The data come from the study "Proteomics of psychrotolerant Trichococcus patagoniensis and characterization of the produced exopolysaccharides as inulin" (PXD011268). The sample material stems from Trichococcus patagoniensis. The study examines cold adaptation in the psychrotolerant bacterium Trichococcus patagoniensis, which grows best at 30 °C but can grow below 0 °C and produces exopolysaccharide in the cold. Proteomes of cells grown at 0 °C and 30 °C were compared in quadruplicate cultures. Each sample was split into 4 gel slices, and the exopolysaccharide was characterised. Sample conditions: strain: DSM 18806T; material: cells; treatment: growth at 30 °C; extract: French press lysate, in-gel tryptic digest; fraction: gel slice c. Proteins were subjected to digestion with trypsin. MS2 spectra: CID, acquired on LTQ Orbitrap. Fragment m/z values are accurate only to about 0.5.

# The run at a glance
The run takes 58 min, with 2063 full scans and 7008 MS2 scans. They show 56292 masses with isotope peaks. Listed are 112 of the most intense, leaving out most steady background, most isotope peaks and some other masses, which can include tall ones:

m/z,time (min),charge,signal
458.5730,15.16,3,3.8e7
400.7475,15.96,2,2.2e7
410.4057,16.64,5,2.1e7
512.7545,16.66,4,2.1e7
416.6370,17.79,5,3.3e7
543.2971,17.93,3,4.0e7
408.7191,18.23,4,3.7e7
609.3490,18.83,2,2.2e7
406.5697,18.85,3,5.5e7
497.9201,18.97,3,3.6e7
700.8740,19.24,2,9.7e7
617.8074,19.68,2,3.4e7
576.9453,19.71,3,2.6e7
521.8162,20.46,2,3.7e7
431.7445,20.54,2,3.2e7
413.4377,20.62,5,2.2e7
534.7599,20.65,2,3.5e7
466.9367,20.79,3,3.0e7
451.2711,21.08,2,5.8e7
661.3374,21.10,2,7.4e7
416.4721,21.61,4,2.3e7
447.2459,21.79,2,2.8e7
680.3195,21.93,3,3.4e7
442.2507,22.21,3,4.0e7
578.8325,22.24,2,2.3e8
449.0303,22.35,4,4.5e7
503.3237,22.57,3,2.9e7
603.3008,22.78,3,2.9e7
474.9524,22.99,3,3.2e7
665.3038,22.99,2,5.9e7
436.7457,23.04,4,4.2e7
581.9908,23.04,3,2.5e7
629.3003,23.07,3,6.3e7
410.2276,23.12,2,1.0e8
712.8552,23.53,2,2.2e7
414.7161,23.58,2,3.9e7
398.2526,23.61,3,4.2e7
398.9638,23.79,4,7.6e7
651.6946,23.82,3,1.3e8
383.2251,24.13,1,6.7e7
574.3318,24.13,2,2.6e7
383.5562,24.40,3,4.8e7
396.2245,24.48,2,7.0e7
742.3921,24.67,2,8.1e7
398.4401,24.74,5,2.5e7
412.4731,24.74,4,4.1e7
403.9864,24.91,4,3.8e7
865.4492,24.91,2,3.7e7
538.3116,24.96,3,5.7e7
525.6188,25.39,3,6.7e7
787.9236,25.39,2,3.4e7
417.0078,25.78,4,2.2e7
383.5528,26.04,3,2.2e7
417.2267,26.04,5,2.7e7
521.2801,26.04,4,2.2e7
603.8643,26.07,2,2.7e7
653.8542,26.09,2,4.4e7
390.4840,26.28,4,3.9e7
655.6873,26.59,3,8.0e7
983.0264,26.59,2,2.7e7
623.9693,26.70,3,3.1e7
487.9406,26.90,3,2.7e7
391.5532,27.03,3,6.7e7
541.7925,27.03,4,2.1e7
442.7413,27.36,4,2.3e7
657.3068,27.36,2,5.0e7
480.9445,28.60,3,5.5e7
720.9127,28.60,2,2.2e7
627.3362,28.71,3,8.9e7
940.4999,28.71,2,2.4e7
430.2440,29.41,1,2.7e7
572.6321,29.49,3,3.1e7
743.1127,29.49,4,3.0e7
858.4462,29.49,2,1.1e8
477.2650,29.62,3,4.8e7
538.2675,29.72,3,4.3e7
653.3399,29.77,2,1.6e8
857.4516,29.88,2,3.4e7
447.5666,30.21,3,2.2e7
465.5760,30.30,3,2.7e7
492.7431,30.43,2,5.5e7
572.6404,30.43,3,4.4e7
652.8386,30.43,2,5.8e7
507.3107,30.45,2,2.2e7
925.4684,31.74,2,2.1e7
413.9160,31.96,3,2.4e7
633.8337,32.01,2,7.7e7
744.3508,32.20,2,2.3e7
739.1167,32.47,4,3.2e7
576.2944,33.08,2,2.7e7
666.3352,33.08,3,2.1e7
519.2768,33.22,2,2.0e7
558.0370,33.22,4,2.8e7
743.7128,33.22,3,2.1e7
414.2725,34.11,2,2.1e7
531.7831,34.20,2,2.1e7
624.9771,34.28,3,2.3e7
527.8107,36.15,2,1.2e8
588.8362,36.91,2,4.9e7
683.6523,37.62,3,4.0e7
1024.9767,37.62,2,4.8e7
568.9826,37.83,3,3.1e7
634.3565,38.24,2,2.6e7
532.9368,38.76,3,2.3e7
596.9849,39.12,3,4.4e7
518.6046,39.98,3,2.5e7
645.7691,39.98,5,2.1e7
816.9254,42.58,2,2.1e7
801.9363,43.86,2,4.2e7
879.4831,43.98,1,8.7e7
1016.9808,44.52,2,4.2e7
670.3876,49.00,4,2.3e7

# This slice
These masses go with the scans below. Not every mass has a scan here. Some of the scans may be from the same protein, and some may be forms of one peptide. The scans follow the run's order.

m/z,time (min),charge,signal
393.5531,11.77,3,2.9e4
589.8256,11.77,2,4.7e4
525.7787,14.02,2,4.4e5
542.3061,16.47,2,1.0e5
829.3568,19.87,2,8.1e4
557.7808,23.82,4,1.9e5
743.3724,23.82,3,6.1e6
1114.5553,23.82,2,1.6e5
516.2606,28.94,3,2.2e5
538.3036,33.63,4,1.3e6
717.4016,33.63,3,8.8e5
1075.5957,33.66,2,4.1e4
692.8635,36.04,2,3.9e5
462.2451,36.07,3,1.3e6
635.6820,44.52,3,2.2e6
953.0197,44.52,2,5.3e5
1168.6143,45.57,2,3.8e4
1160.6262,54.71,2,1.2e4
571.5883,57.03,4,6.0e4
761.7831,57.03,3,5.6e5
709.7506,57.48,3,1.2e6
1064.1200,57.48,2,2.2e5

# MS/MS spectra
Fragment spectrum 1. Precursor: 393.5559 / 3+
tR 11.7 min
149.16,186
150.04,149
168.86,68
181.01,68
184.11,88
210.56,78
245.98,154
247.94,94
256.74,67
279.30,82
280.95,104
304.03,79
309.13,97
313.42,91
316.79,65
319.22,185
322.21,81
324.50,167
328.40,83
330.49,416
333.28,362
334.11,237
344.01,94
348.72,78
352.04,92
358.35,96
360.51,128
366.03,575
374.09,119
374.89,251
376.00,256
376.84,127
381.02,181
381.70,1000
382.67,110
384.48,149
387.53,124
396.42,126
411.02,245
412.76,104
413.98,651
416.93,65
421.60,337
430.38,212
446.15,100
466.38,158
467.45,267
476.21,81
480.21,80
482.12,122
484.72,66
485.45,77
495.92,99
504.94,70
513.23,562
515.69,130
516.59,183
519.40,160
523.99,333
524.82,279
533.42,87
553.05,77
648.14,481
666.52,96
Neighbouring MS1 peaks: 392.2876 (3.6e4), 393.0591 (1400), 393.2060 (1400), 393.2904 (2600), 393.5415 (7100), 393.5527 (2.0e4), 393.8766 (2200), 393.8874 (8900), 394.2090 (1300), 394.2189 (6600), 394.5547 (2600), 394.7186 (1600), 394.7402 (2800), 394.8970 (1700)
Assigned peaks: y3 at 319.22, y5 at 519.40, y9 2+ at 476.21, b4 at 413.98, b5 at 513.23, b6 2+ at 330.49, b7 2+ at 381.70, b9 2+ at 466.38
Best match: KVDAVM(+15.99)TVATK 0.98
Protein: Purine operon repressor PurR (C8U37_10353, A0A2T5IPD0)

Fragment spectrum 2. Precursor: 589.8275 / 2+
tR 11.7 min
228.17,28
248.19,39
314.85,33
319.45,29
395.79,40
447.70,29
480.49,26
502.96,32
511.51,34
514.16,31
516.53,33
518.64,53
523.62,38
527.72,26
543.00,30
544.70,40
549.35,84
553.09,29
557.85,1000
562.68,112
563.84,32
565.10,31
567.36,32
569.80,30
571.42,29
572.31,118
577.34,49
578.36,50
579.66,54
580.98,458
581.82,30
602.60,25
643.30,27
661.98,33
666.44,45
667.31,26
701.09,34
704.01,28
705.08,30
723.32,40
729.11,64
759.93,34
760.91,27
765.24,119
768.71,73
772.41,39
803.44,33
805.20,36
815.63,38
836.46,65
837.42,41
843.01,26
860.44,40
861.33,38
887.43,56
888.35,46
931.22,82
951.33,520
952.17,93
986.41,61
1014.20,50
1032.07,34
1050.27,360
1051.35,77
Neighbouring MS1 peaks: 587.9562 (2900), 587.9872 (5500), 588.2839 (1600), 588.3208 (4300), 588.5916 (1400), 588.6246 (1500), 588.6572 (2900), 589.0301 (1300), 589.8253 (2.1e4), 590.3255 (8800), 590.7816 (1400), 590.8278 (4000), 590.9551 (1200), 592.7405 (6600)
Assigned peaks: y7 at 765.24, y8 at 836.46, y9 at 951.33, y10 at 1050.27, b2 at 228.17, b8 at 860.44, b9 at 931.22, p-H2O 2+ at 580.98, y8 isotope at 837.42, y9 isotope at 952.17, y10 isotope at 1051.35
Best match: KVDAVM(+15.99)TVATK 0.99
Protein: Purine operon repressor PurR (C8U37_10353, A0A2T5IPD0)

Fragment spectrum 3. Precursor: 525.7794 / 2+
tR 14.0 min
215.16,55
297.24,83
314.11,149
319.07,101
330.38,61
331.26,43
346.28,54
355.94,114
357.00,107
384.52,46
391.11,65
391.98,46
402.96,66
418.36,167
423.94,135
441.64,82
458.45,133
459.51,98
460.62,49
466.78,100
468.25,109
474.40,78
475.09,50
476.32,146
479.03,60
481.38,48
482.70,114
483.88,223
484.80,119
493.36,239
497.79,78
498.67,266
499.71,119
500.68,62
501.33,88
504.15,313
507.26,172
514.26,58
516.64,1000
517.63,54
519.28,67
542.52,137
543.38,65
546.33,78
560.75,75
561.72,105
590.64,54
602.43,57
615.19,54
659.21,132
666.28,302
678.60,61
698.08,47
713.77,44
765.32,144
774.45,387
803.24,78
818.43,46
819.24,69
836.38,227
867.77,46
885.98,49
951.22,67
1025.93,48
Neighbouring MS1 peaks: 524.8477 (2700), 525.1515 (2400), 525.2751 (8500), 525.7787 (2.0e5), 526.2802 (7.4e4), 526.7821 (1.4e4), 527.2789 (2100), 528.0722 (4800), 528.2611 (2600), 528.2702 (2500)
Against scan 2, the neutral mass is about 128.10 Da lighter. Shared peaks include that scan's y7 and y8. Shifted by that mass: scan 2's b9 to 803.24 (b8 here).
Assigned peaks: y3 at 319.07, y5 at 519.28, y6 at 666.28, y7 at 765.32, y8 at 836.38, y9 2+ at 476.32, b2 at 215.16, b8 at 803.24, y5-H2O at 501.33, y8-H2O at 818.43, b5-H2O at 514.26, b6-H2O at 615.19, a5 at 504.15, p-H2O 2+ at 516.64
Best match: VDAVM(+15.99)TVATK 0.99
Protein: Purine operon repressor PurR (C8U37_10353, A0A2T5IPD0)

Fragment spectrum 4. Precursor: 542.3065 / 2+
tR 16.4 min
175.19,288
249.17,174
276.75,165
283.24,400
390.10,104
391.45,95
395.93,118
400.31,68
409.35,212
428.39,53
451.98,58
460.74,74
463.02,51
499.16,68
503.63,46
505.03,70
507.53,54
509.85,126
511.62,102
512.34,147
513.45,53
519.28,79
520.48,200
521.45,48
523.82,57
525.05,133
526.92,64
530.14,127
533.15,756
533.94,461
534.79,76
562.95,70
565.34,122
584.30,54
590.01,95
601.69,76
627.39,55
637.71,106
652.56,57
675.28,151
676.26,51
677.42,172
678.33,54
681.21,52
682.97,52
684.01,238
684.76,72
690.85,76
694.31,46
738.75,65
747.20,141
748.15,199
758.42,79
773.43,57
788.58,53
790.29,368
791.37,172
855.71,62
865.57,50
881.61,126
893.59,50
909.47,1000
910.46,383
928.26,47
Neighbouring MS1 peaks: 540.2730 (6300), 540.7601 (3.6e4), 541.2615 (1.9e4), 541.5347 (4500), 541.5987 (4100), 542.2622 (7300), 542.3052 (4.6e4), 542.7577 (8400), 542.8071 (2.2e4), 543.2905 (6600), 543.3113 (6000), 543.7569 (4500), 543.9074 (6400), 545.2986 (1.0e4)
Assigned peaks: y1 at 175.19, y3 at 409.35, y4 at 565.34, y4 2+ at 283.24, y5 at 694.31, b3 at 390.10, b4 at 519.28, b5 at 675.28, b7 at 909.47, y5-NH3 at 677.42, a2 at 249.17, p-H2O 2+ at 533.15, y5-NH3 isotope at 678.33, b7 isotope at 910.46
Best match: YLLERPHR 0.95
Protein: Purine operon repressor PurR (C8U37_10353, A0A2T5IPD0)

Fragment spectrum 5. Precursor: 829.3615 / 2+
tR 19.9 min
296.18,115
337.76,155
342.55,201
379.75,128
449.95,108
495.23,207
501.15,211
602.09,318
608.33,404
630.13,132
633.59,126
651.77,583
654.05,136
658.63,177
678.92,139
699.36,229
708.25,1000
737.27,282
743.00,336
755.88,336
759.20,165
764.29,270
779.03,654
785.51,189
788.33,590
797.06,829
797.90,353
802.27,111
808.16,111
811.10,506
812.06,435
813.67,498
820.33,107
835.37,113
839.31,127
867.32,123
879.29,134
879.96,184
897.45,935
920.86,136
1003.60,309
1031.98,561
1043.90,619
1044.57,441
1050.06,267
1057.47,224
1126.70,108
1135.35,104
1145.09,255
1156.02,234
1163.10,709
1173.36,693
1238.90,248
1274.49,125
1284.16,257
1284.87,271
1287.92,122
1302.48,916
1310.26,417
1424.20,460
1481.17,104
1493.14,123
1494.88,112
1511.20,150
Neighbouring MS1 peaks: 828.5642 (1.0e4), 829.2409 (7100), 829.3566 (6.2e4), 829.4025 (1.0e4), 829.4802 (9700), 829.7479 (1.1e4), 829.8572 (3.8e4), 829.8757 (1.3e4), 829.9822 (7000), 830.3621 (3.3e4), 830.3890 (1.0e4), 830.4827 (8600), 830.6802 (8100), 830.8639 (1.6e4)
Assigned peaks: y4 at 495.23, y5 at 608.33, y6 at 737.27, y7 at 897.45, y8 at 1044.57, y9 at 1173.36, y10 at 1302.48, y10 2+ at 651.77, y11 2+ at 708.25, b10 at 1310.26, y7-H2O at 879.29, p-H2O 2+ at 820.33
Best match: EIIEEM(+15.99)C(+57.02)EIM(+15.99)NSK 0.99
Protein: Purine operon repressor PurR (C8U37_10353, A0A2T5IPD0)

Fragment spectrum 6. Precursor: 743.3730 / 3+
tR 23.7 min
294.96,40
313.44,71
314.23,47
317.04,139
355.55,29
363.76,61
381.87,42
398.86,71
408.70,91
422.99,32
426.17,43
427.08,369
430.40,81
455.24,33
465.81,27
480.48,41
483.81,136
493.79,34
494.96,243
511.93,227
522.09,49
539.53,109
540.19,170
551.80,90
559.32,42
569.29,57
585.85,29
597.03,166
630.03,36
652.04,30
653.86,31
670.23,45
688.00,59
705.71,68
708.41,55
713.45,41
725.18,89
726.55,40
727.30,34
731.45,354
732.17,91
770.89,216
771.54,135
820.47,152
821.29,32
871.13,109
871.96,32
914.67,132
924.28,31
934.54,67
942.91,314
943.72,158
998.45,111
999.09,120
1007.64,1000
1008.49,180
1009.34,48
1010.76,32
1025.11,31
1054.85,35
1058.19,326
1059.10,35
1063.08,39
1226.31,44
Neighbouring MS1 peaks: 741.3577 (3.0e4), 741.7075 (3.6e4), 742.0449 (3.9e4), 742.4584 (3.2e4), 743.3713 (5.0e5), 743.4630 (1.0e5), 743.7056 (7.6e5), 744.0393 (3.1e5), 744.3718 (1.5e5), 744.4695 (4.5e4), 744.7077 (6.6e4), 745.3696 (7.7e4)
Assigned peaks: y7 at 820.47, y14 2+ at 770.89, y16 2+ at 871.13, y17 2+ at 914.67, y18 2+ at 942.91, y19 2+ at 1007.64, y20 2+ at 1058.19, y19-H2O 2+ at 998.45, y7 isotope at 821.29
Best match: ITEGSTVSINYVSGSSDRVEK 0.99
Protein: Purine operon repressor PurR (C8U37_10353, A0A2T5IPD0)

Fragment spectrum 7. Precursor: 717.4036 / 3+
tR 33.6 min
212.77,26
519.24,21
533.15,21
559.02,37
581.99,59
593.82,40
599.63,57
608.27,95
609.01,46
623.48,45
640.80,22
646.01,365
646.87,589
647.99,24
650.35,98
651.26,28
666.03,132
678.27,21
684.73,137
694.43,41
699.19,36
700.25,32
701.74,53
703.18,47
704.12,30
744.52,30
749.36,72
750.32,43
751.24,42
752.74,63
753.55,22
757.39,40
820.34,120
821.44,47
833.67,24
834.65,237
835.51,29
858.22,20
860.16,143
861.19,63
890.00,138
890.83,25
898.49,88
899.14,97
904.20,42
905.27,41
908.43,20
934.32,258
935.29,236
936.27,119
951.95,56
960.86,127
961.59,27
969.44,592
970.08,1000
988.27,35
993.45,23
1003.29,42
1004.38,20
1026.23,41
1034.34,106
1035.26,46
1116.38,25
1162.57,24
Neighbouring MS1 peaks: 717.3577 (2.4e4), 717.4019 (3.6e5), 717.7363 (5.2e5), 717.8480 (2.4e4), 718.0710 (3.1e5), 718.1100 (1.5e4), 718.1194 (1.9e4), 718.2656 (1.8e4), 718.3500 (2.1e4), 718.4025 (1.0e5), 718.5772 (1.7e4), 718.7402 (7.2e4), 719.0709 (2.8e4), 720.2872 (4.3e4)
Assigned peaks: y5 at 519.24, y6 at 650.35, y7 at 749.36, y8 at 820.34, y10 at 1034.34, y11 at 1162.57, y13 2+ at 703.18, y14 2+ at 752.74, y15 2+ at 834.65, y16 2+ at 898.49, y17 2+ at 934.32, y18 2+ at 969.44, y18 3+ at 646.87, b8 at 860.16, b9 at 988.27, b10 at 1116.38, b11 2+ at 608.27, b12 2+ at 666.03, b18 2+ at 951.95, y12 2+ or b6 at 646.01, y18-NH3 2+ or y18-H2O 2+ at 960.86, y6 isotope at 651.26, y7 isotope at 750.32, y8 isotope at 821.44, b8 isotope at 861.19, y10 isotope at 1035.26
Best match: VIAAQYVDKKVDAVMTVATK 0.99
Protein: Purine operon repressor PurR (C8U37_10353, A0A2T5IPD0)

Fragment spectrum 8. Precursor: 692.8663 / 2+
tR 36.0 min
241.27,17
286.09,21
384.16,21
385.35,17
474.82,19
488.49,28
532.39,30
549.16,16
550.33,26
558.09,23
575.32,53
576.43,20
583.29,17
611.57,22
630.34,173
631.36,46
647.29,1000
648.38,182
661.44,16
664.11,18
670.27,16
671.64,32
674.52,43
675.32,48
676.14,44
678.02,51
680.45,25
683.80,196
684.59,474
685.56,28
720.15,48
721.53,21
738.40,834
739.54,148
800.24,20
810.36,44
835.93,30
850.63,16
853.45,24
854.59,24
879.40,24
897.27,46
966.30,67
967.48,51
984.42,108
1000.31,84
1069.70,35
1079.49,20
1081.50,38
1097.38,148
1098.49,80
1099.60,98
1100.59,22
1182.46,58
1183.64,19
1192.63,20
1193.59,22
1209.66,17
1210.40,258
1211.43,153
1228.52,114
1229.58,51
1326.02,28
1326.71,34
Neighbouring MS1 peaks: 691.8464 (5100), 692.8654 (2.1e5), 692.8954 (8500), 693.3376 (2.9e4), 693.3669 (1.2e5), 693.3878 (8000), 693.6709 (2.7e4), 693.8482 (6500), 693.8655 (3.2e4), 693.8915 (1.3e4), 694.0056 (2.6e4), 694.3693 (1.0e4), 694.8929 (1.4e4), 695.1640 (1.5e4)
Assigned peaks: y5 at 575.32, y6 at 738.40, y7 at 853.45, y8 at 1000.31, y9 at 1099.60, y9 2+ at 550.33, y10 at 1228.52, b2 at 286.09, b4 at 532.39, b5 at 647.29, b6 at 810.36, b7 at 897.27, b8 at 984.42, b9 at 1097.38, b10 at 1210.40, y3-NH3 at 384.16, y9-H2O at 1081.50, b5-NH3 at 630.34, b7-H2O at 879.40, b8-H2O at 966.30, b9-H2O at 1079.49, b10-H2O at 1192.63, b10-NH3 at 1193.59, a10 at 1182.46, p-H2O 2+ at 683.80, y5 isotope at 576.43, b5-NH3 isotope at 631.36, b5 isotope at 648.38, y6 isotope at 739.54, b9 isotope at 1098.49, y9 isotope at 1100.59, b10 isotope at 1211.43, y10 isotope at 1229.58
Best match: REVFDYSSLIR 0.99
Protein: Purine operon repressor PurR (C8U37_10353, A0A2T5IPD0)

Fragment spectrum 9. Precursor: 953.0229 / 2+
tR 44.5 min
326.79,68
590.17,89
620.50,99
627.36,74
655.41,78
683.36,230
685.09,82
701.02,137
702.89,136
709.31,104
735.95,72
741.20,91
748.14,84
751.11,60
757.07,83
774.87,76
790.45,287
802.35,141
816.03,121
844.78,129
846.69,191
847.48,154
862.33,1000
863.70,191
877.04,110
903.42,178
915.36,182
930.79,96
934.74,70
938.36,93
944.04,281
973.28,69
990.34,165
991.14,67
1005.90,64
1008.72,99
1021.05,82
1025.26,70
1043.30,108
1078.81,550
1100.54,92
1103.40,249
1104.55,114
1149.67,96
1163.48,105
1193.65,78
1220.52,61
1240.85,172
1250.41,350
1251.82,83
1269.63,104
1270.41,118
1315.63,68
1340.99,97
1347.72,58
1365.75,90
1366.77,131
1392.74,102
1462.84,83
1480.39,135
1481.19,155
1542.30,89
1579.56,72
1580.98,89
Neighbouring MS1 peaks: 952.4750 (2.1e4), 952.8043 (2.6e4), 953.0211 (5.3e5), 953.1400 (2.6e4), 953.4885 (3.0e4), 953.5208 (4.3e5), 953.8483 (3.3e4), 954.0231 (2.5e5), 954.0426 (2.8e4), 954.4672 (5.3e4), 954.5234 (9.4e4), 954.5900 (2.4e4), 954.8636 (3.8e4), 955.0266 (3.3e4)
Assigned peaks: y5 at 590.17, y7 at 748.14, y9 at 862.33, y10 at 990.34, y11 at 1103.40, y12 at 1250.41, y13 at 1365.75, y13 2+ at 683.36, y14 at 1480.39, y15 at 1579.56, y15 2+ at 790.45, y17 2+ at 903.42, b6 at 655.41, b7 at 802.35, b8 at 915.36, b9 at 1043.30, b10 at 1100.54, b13 at 1315.63, y10-NH3 at 973.28, y13-H2O at 1347.72, b9-H2O at 1025.26, a6 at 627.36, p-H2O 2+ at 944.04, y11 isotope at 1104.55
Best match: VLIVDDFLKGGGTINGMR 0.99
Protein: Purine operon repressor PurR (C8U37_10353, A0A2T5IPD0)

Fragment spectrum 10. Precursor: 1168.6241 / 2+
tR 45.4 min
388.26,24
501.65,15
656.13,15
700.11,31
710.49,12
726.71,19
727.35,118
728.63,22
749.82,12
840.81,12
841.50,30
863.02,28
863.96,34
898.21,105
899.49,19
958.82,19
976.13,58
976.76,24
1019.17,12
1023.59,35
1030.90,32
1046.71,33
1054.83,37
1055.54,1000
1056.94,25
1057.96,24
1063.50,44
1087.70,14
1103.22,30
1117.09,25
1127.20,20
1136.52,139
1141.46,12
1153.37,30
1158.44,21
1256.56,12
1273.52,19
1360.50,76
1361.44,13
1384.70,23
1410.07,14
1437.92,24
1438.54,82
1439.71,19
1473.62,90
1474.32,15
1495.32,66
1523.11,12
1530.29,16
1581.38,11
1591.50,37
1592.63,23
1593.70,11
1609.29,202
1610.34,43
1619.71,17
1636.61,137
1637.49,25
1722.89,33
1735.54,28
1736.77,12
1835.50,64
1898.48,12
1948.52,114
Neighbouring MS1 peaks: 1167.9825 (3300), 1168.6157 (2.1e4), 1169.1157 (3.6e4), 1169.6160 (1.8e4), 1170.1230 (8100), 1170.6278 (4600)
Assigned peaks: y3 at 388.26, y6 at 727.35, y7 at 841.50, y8 at 898.21, y10 at 1158.44, y12 at 1360.50, y13 at 1473.62, y14 at 1636.61, y15 at 1735.54, y19 2+ at 1055.54, b7 at 700.11, b8 at 863.02, b9 at 976.13, b10 at 1063.50, b13 at 1438.54, b14 at 1495.32, b17 at 1835.50, b18 at 1948.52, b15-H2O at 1591.50, y12 isotope at 1361.44, b13 isotope at 1439.71, y14 isotope at 1637.49
Best match: LLPGGYVYLSDM(+15.99)LGNPEILQK 0.99
Protein: Purine operon repressor PurR (C8U37_10353, A0A2T5IPD0)

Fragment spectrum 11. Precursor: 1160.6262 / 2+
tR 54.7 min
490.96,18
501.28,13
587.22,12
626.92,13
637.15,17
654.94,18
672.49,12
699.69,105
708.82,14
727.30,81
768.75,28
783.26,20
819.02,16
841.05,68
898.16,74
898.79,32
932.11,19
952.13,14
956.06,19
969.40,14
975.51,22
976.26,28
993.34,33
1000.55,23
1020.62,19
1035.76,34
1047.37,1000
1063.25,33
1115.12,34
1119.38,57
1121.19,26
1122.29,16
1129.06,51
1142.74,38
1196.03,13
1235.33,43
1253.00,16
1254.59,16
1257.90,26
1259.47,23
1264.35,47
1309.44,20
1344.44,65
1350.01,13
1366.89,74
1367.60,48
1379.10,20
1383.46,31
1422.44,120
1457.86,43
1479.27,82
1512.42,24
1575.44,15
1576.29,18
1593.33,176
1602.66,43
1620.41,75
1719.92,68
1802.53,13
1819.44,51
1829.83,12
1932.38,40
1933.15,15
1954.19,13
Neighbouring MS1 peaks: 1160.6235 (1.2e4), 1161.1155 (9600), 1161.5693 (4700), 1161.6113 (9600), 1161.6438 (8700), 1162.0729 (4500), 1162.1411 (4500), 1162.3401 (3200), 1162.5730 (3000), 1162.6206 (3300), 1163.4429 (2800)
Compared with scan 10, the neutral mass is about 16.00 Da lighter. Recurring here: that scan's b9, b10, y6, y7 and y8. Moved by the same mass: scan 10's b13 to 1422.44, b14 to 1479.27, b17 to 1819.44, y12 to 1344.44, y14 to 1620.41.
Assigned peaks: y6 at 727.30, y7 at 841.05, y8 at 898.16, y12 at 1344.44, y14 at 1620.41, y19 2+ at 1047.37, b9 at 976.26, b10 at 1063.25, b12 at 1309.44, b13 at 1422.44, b14 at 1479.27, b15 at 1593.33, b17 at 1819.44, y9-H2O at 993.34, y14-H2O at 1602.66
Best match: LLPGGYVYLSDMLGNPEILQK 0.99
Protein: Purine operon repressor PurR (C8U37_10353, A0A2T5IPD0)

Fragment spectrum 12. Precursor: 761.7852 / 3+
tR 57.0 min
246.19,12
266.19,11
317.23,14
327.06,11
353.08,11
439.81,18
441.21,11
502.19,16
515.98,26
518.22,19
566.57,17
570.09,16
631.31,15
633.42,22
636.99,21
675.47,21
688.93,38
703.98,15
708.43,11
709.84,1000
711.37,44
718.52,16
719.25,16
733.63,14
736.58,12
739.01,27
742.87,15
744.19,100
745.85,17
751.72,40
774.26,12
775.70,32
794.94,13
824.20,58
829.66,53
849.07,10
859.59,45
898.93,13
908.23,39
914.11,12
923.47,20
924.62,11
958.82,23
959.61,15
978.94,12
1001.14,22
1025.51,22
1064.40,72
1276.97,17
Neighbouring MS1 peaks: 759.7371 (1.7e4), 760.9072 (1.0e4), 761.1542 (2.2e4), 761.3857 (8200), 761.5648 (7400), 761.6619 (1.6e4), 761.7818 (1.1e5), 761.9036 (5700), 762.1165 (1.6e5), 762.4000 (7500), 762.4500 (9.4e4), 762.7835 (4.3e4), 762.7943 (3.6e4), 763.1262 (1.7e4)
Assigned peaks: y14 2+ at 824.20, y15 2+ at 859.59, y16 2+ at 923.47, y17 2+ at 958.82, y19 2+ at 1064.40, y19 3+ at 709.84, b7 at 636.99, b10 at 908.23
Best match: GVPIAQAVATYLNVPFVIVRR 0.90
Protein: Purine operon repressor PurR (C8U37_10353, A0A2T5IPD0)

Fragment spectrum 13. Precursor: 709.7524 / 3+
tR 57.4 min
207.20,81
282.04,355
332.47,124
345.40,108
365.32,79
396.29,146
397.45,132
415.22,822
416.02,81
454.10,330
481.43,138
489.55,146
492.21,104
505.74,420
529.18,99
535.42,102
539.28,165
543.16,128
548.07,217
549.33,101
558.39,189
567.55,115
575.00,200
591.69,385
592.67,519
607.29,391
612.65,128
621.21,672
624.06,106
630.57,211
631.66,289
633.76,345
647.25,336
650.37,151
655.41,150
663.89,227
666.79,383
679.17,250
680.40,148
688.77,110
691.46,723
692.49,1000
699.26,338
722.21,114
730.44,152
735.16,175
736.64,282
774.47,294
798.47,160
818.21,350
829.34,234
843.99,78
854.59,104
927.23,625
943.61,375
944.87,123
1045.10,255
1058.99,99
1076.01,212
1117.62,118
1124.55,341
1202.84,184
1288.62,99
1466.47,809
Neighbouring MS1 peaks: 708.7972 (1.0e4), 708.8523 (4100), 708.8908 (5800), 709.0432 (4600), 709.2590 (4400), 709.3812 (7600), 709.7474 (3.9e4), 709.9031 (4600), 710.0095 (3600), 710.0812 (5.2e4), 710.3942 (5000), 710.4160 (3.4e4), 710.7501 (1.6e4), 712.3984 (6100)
Assigned peaks: y5 at 633.76, y6 at 730.44, y8 at 943.61, y9 2+ at 529.18, b8 at 736.64, b12 2+ at 592.67, b14 2+ at 699.26, y10-NH3 at 1202.84, b6-NH3 at 549.33
Best match: GVPIAQAVATYLNVPFVIVR 0.90
Protein: Purine operon repressor PurR (C8U37_10353, A0A2T5IPD0)

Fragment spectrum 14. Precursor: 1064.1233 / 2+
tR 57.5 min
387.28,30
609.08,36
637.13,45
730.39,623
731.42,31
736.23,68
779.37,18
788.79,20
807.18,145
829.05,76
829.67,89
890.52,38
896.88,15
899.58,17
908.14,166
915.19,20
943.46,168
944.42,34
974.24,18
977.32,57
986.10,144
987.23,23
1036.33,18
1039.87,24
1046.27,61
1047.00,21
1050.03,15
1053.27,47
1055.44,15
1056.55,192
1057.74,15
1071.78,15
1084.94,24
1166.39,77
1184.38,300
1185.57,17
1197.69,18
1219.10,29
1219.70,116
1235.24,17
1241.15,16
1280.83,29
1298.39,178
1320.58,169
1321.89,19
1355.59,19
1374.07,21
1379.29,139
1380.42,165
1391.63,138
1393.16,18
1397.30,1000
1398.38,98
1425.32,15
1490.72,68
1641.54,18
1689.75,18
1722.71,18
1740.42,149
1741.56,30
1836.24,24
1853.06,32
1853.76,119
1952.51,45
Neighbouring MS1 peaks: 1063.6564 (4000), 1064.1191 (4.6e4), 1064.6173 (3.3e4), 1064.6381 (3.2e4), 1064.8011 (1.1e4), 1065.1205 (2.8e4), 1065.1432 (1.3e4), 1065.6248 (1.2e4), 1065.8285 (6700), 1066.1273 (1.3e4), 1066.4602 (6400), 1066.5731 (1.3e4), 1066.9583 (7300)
The same neutral mass as scan 13, in a different charge state and at about the same time. Shared peaks include that scan's b8, y6 and y8.
Assigned peaks: y3 at 387.28, y6 at 730.39, y7 at 829.67, y8 at 943.46, y9 at 1056.55, y10 at 1219.70, y11 at 1320.58, y12 at 1391.63, y13 at 1490.72, y18 2+ at 986.10, b7 at 637.13, b8 at 736.23, b9 at 807.18, b10 at 908.14, b12 at 1184.38, b13 at 1298.39, b14 at 1397.30, b18 at 1853.76, b10-H2O at 890.52, b11-H2O at 1053.27, b12-H2O at 1166.39, b14-NH3 at 1380.42, a7 at 609.08, y6 isotope at 731.42, y8 isotope at 944.42, y9 isotope at 1057.74, b12 isotope at 1185.57, b14 isotope at 1398.38
Best match: GVPIAQAVATYLNVPFVIVR 0.99
Protein: Purine operon repressor PurR (C8U37_10353, A0A2T5IPD0)

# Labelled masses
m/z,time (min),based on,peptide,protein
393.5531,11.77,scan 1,KVDAVM(+15.99)TVATK,Purine operon repressor PurR (A0A2T5IPD0)
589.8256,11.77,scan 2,KVDAVM(+15.99)TVATK,Purine operon repressor PurR (A0A2T5IPD0)
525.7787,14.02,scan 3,VDAVM(+15.99)TVATK,Purine operon repressor PurR (A0A2T5IPD0)
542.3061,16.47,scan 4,YLLERPHR,Purine operon repressor PurR (A0A2T5IPD0)
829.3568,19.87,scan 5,EIIEEM(+15.99)C(+57.02)EIM(+15.99)NSK,Purine operon repressor PurR (A0A2T5IPD0)
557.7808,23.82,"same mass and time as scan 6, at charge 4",ITEGSTVSINYVSGSSDRVEK,Purine operon repressor PurR (A0A2T5IPD0)
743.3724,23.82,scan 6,ITEGSTVSINYVSGSSDRVEK,Purine operon repressor PurR (A0A2T5IPD0)
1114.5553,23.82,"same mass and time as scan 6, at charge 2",ITEGSTVSINYVSGSSDRVEK,Purine operon repressor PurR (A0A2T5IPD0)
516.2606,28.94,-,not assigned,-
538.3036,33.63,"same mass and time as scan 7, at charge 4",VIAAQYVDKKVDAVMTVATK,Purine operon repressor PurR (A0A2T5IPD0)
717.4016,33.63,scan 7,VIAAQYVDKKVDAVMTVATK,Purine operon repressor PurR (A0A2T5IPD0)
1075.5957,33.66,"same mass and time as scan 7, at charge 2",VIAAQYVDKKVDAVMTVATK,Purine operon repressor PurR (A0A2T5IPD0)
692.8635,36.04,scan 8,REVFDYSSLIR,Purine operon repressor PurR (A0A2T5IPD0)
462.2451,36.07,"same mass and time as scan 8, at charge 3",REVFDYSSLIR,Purine operon repressor PurR (A0A2T5IPD0)
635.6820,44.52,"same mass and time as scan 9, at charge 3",VLIVDDFLKGGGTINGMR,Purine operon repressor PurR (A0A2T5IPD0)
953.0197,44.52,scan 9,VLIVDDFLKGGGTINGMR,Purine operon repressor PurR (A0A2T5IPD0)
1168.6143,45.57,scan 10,LLPGGYVYLSDM(+15.99)LGNPEILQK,Purine operon repressor PurR (A0A2T5IPD0)
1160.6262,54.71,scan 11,LLPGGYVYLSDMLGNPEILQK,Purine operon repressor PurR (A0A2T5IPD0)
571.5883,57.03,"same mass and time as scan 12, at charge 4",GVPIAQAVATYLNVPFVIVRR,Purine operon repressor PurR (A0A2T5IPD0)
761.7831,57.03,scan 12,GVPIAQAVATYLNVPFVIVRR,Purine operon repressor PurR (A0A2T5IPD0)
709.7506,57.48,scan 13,GVPIAQAVATYLNVPFVIVR,Purine operon repressor PurR (A0A2T5IPD0)
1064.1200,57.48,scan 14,GVPIAQAVATYLNVPFVIVR,Purine operon repressor PurR (A0A2T5IPD0)

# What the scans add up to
- Scans 1, 2, 3, 4, 5, 6, 7, 8, 9, 10, 11, 12, 13 and 14: 11 peptides of Purine operon repressor PurR (C8U37_10353, A0A2T5IPD0). These scans cover residues 15-22, 82-94, 97-117, 121-161, 165-185, 199-216 and 241-251 of its 275 residues.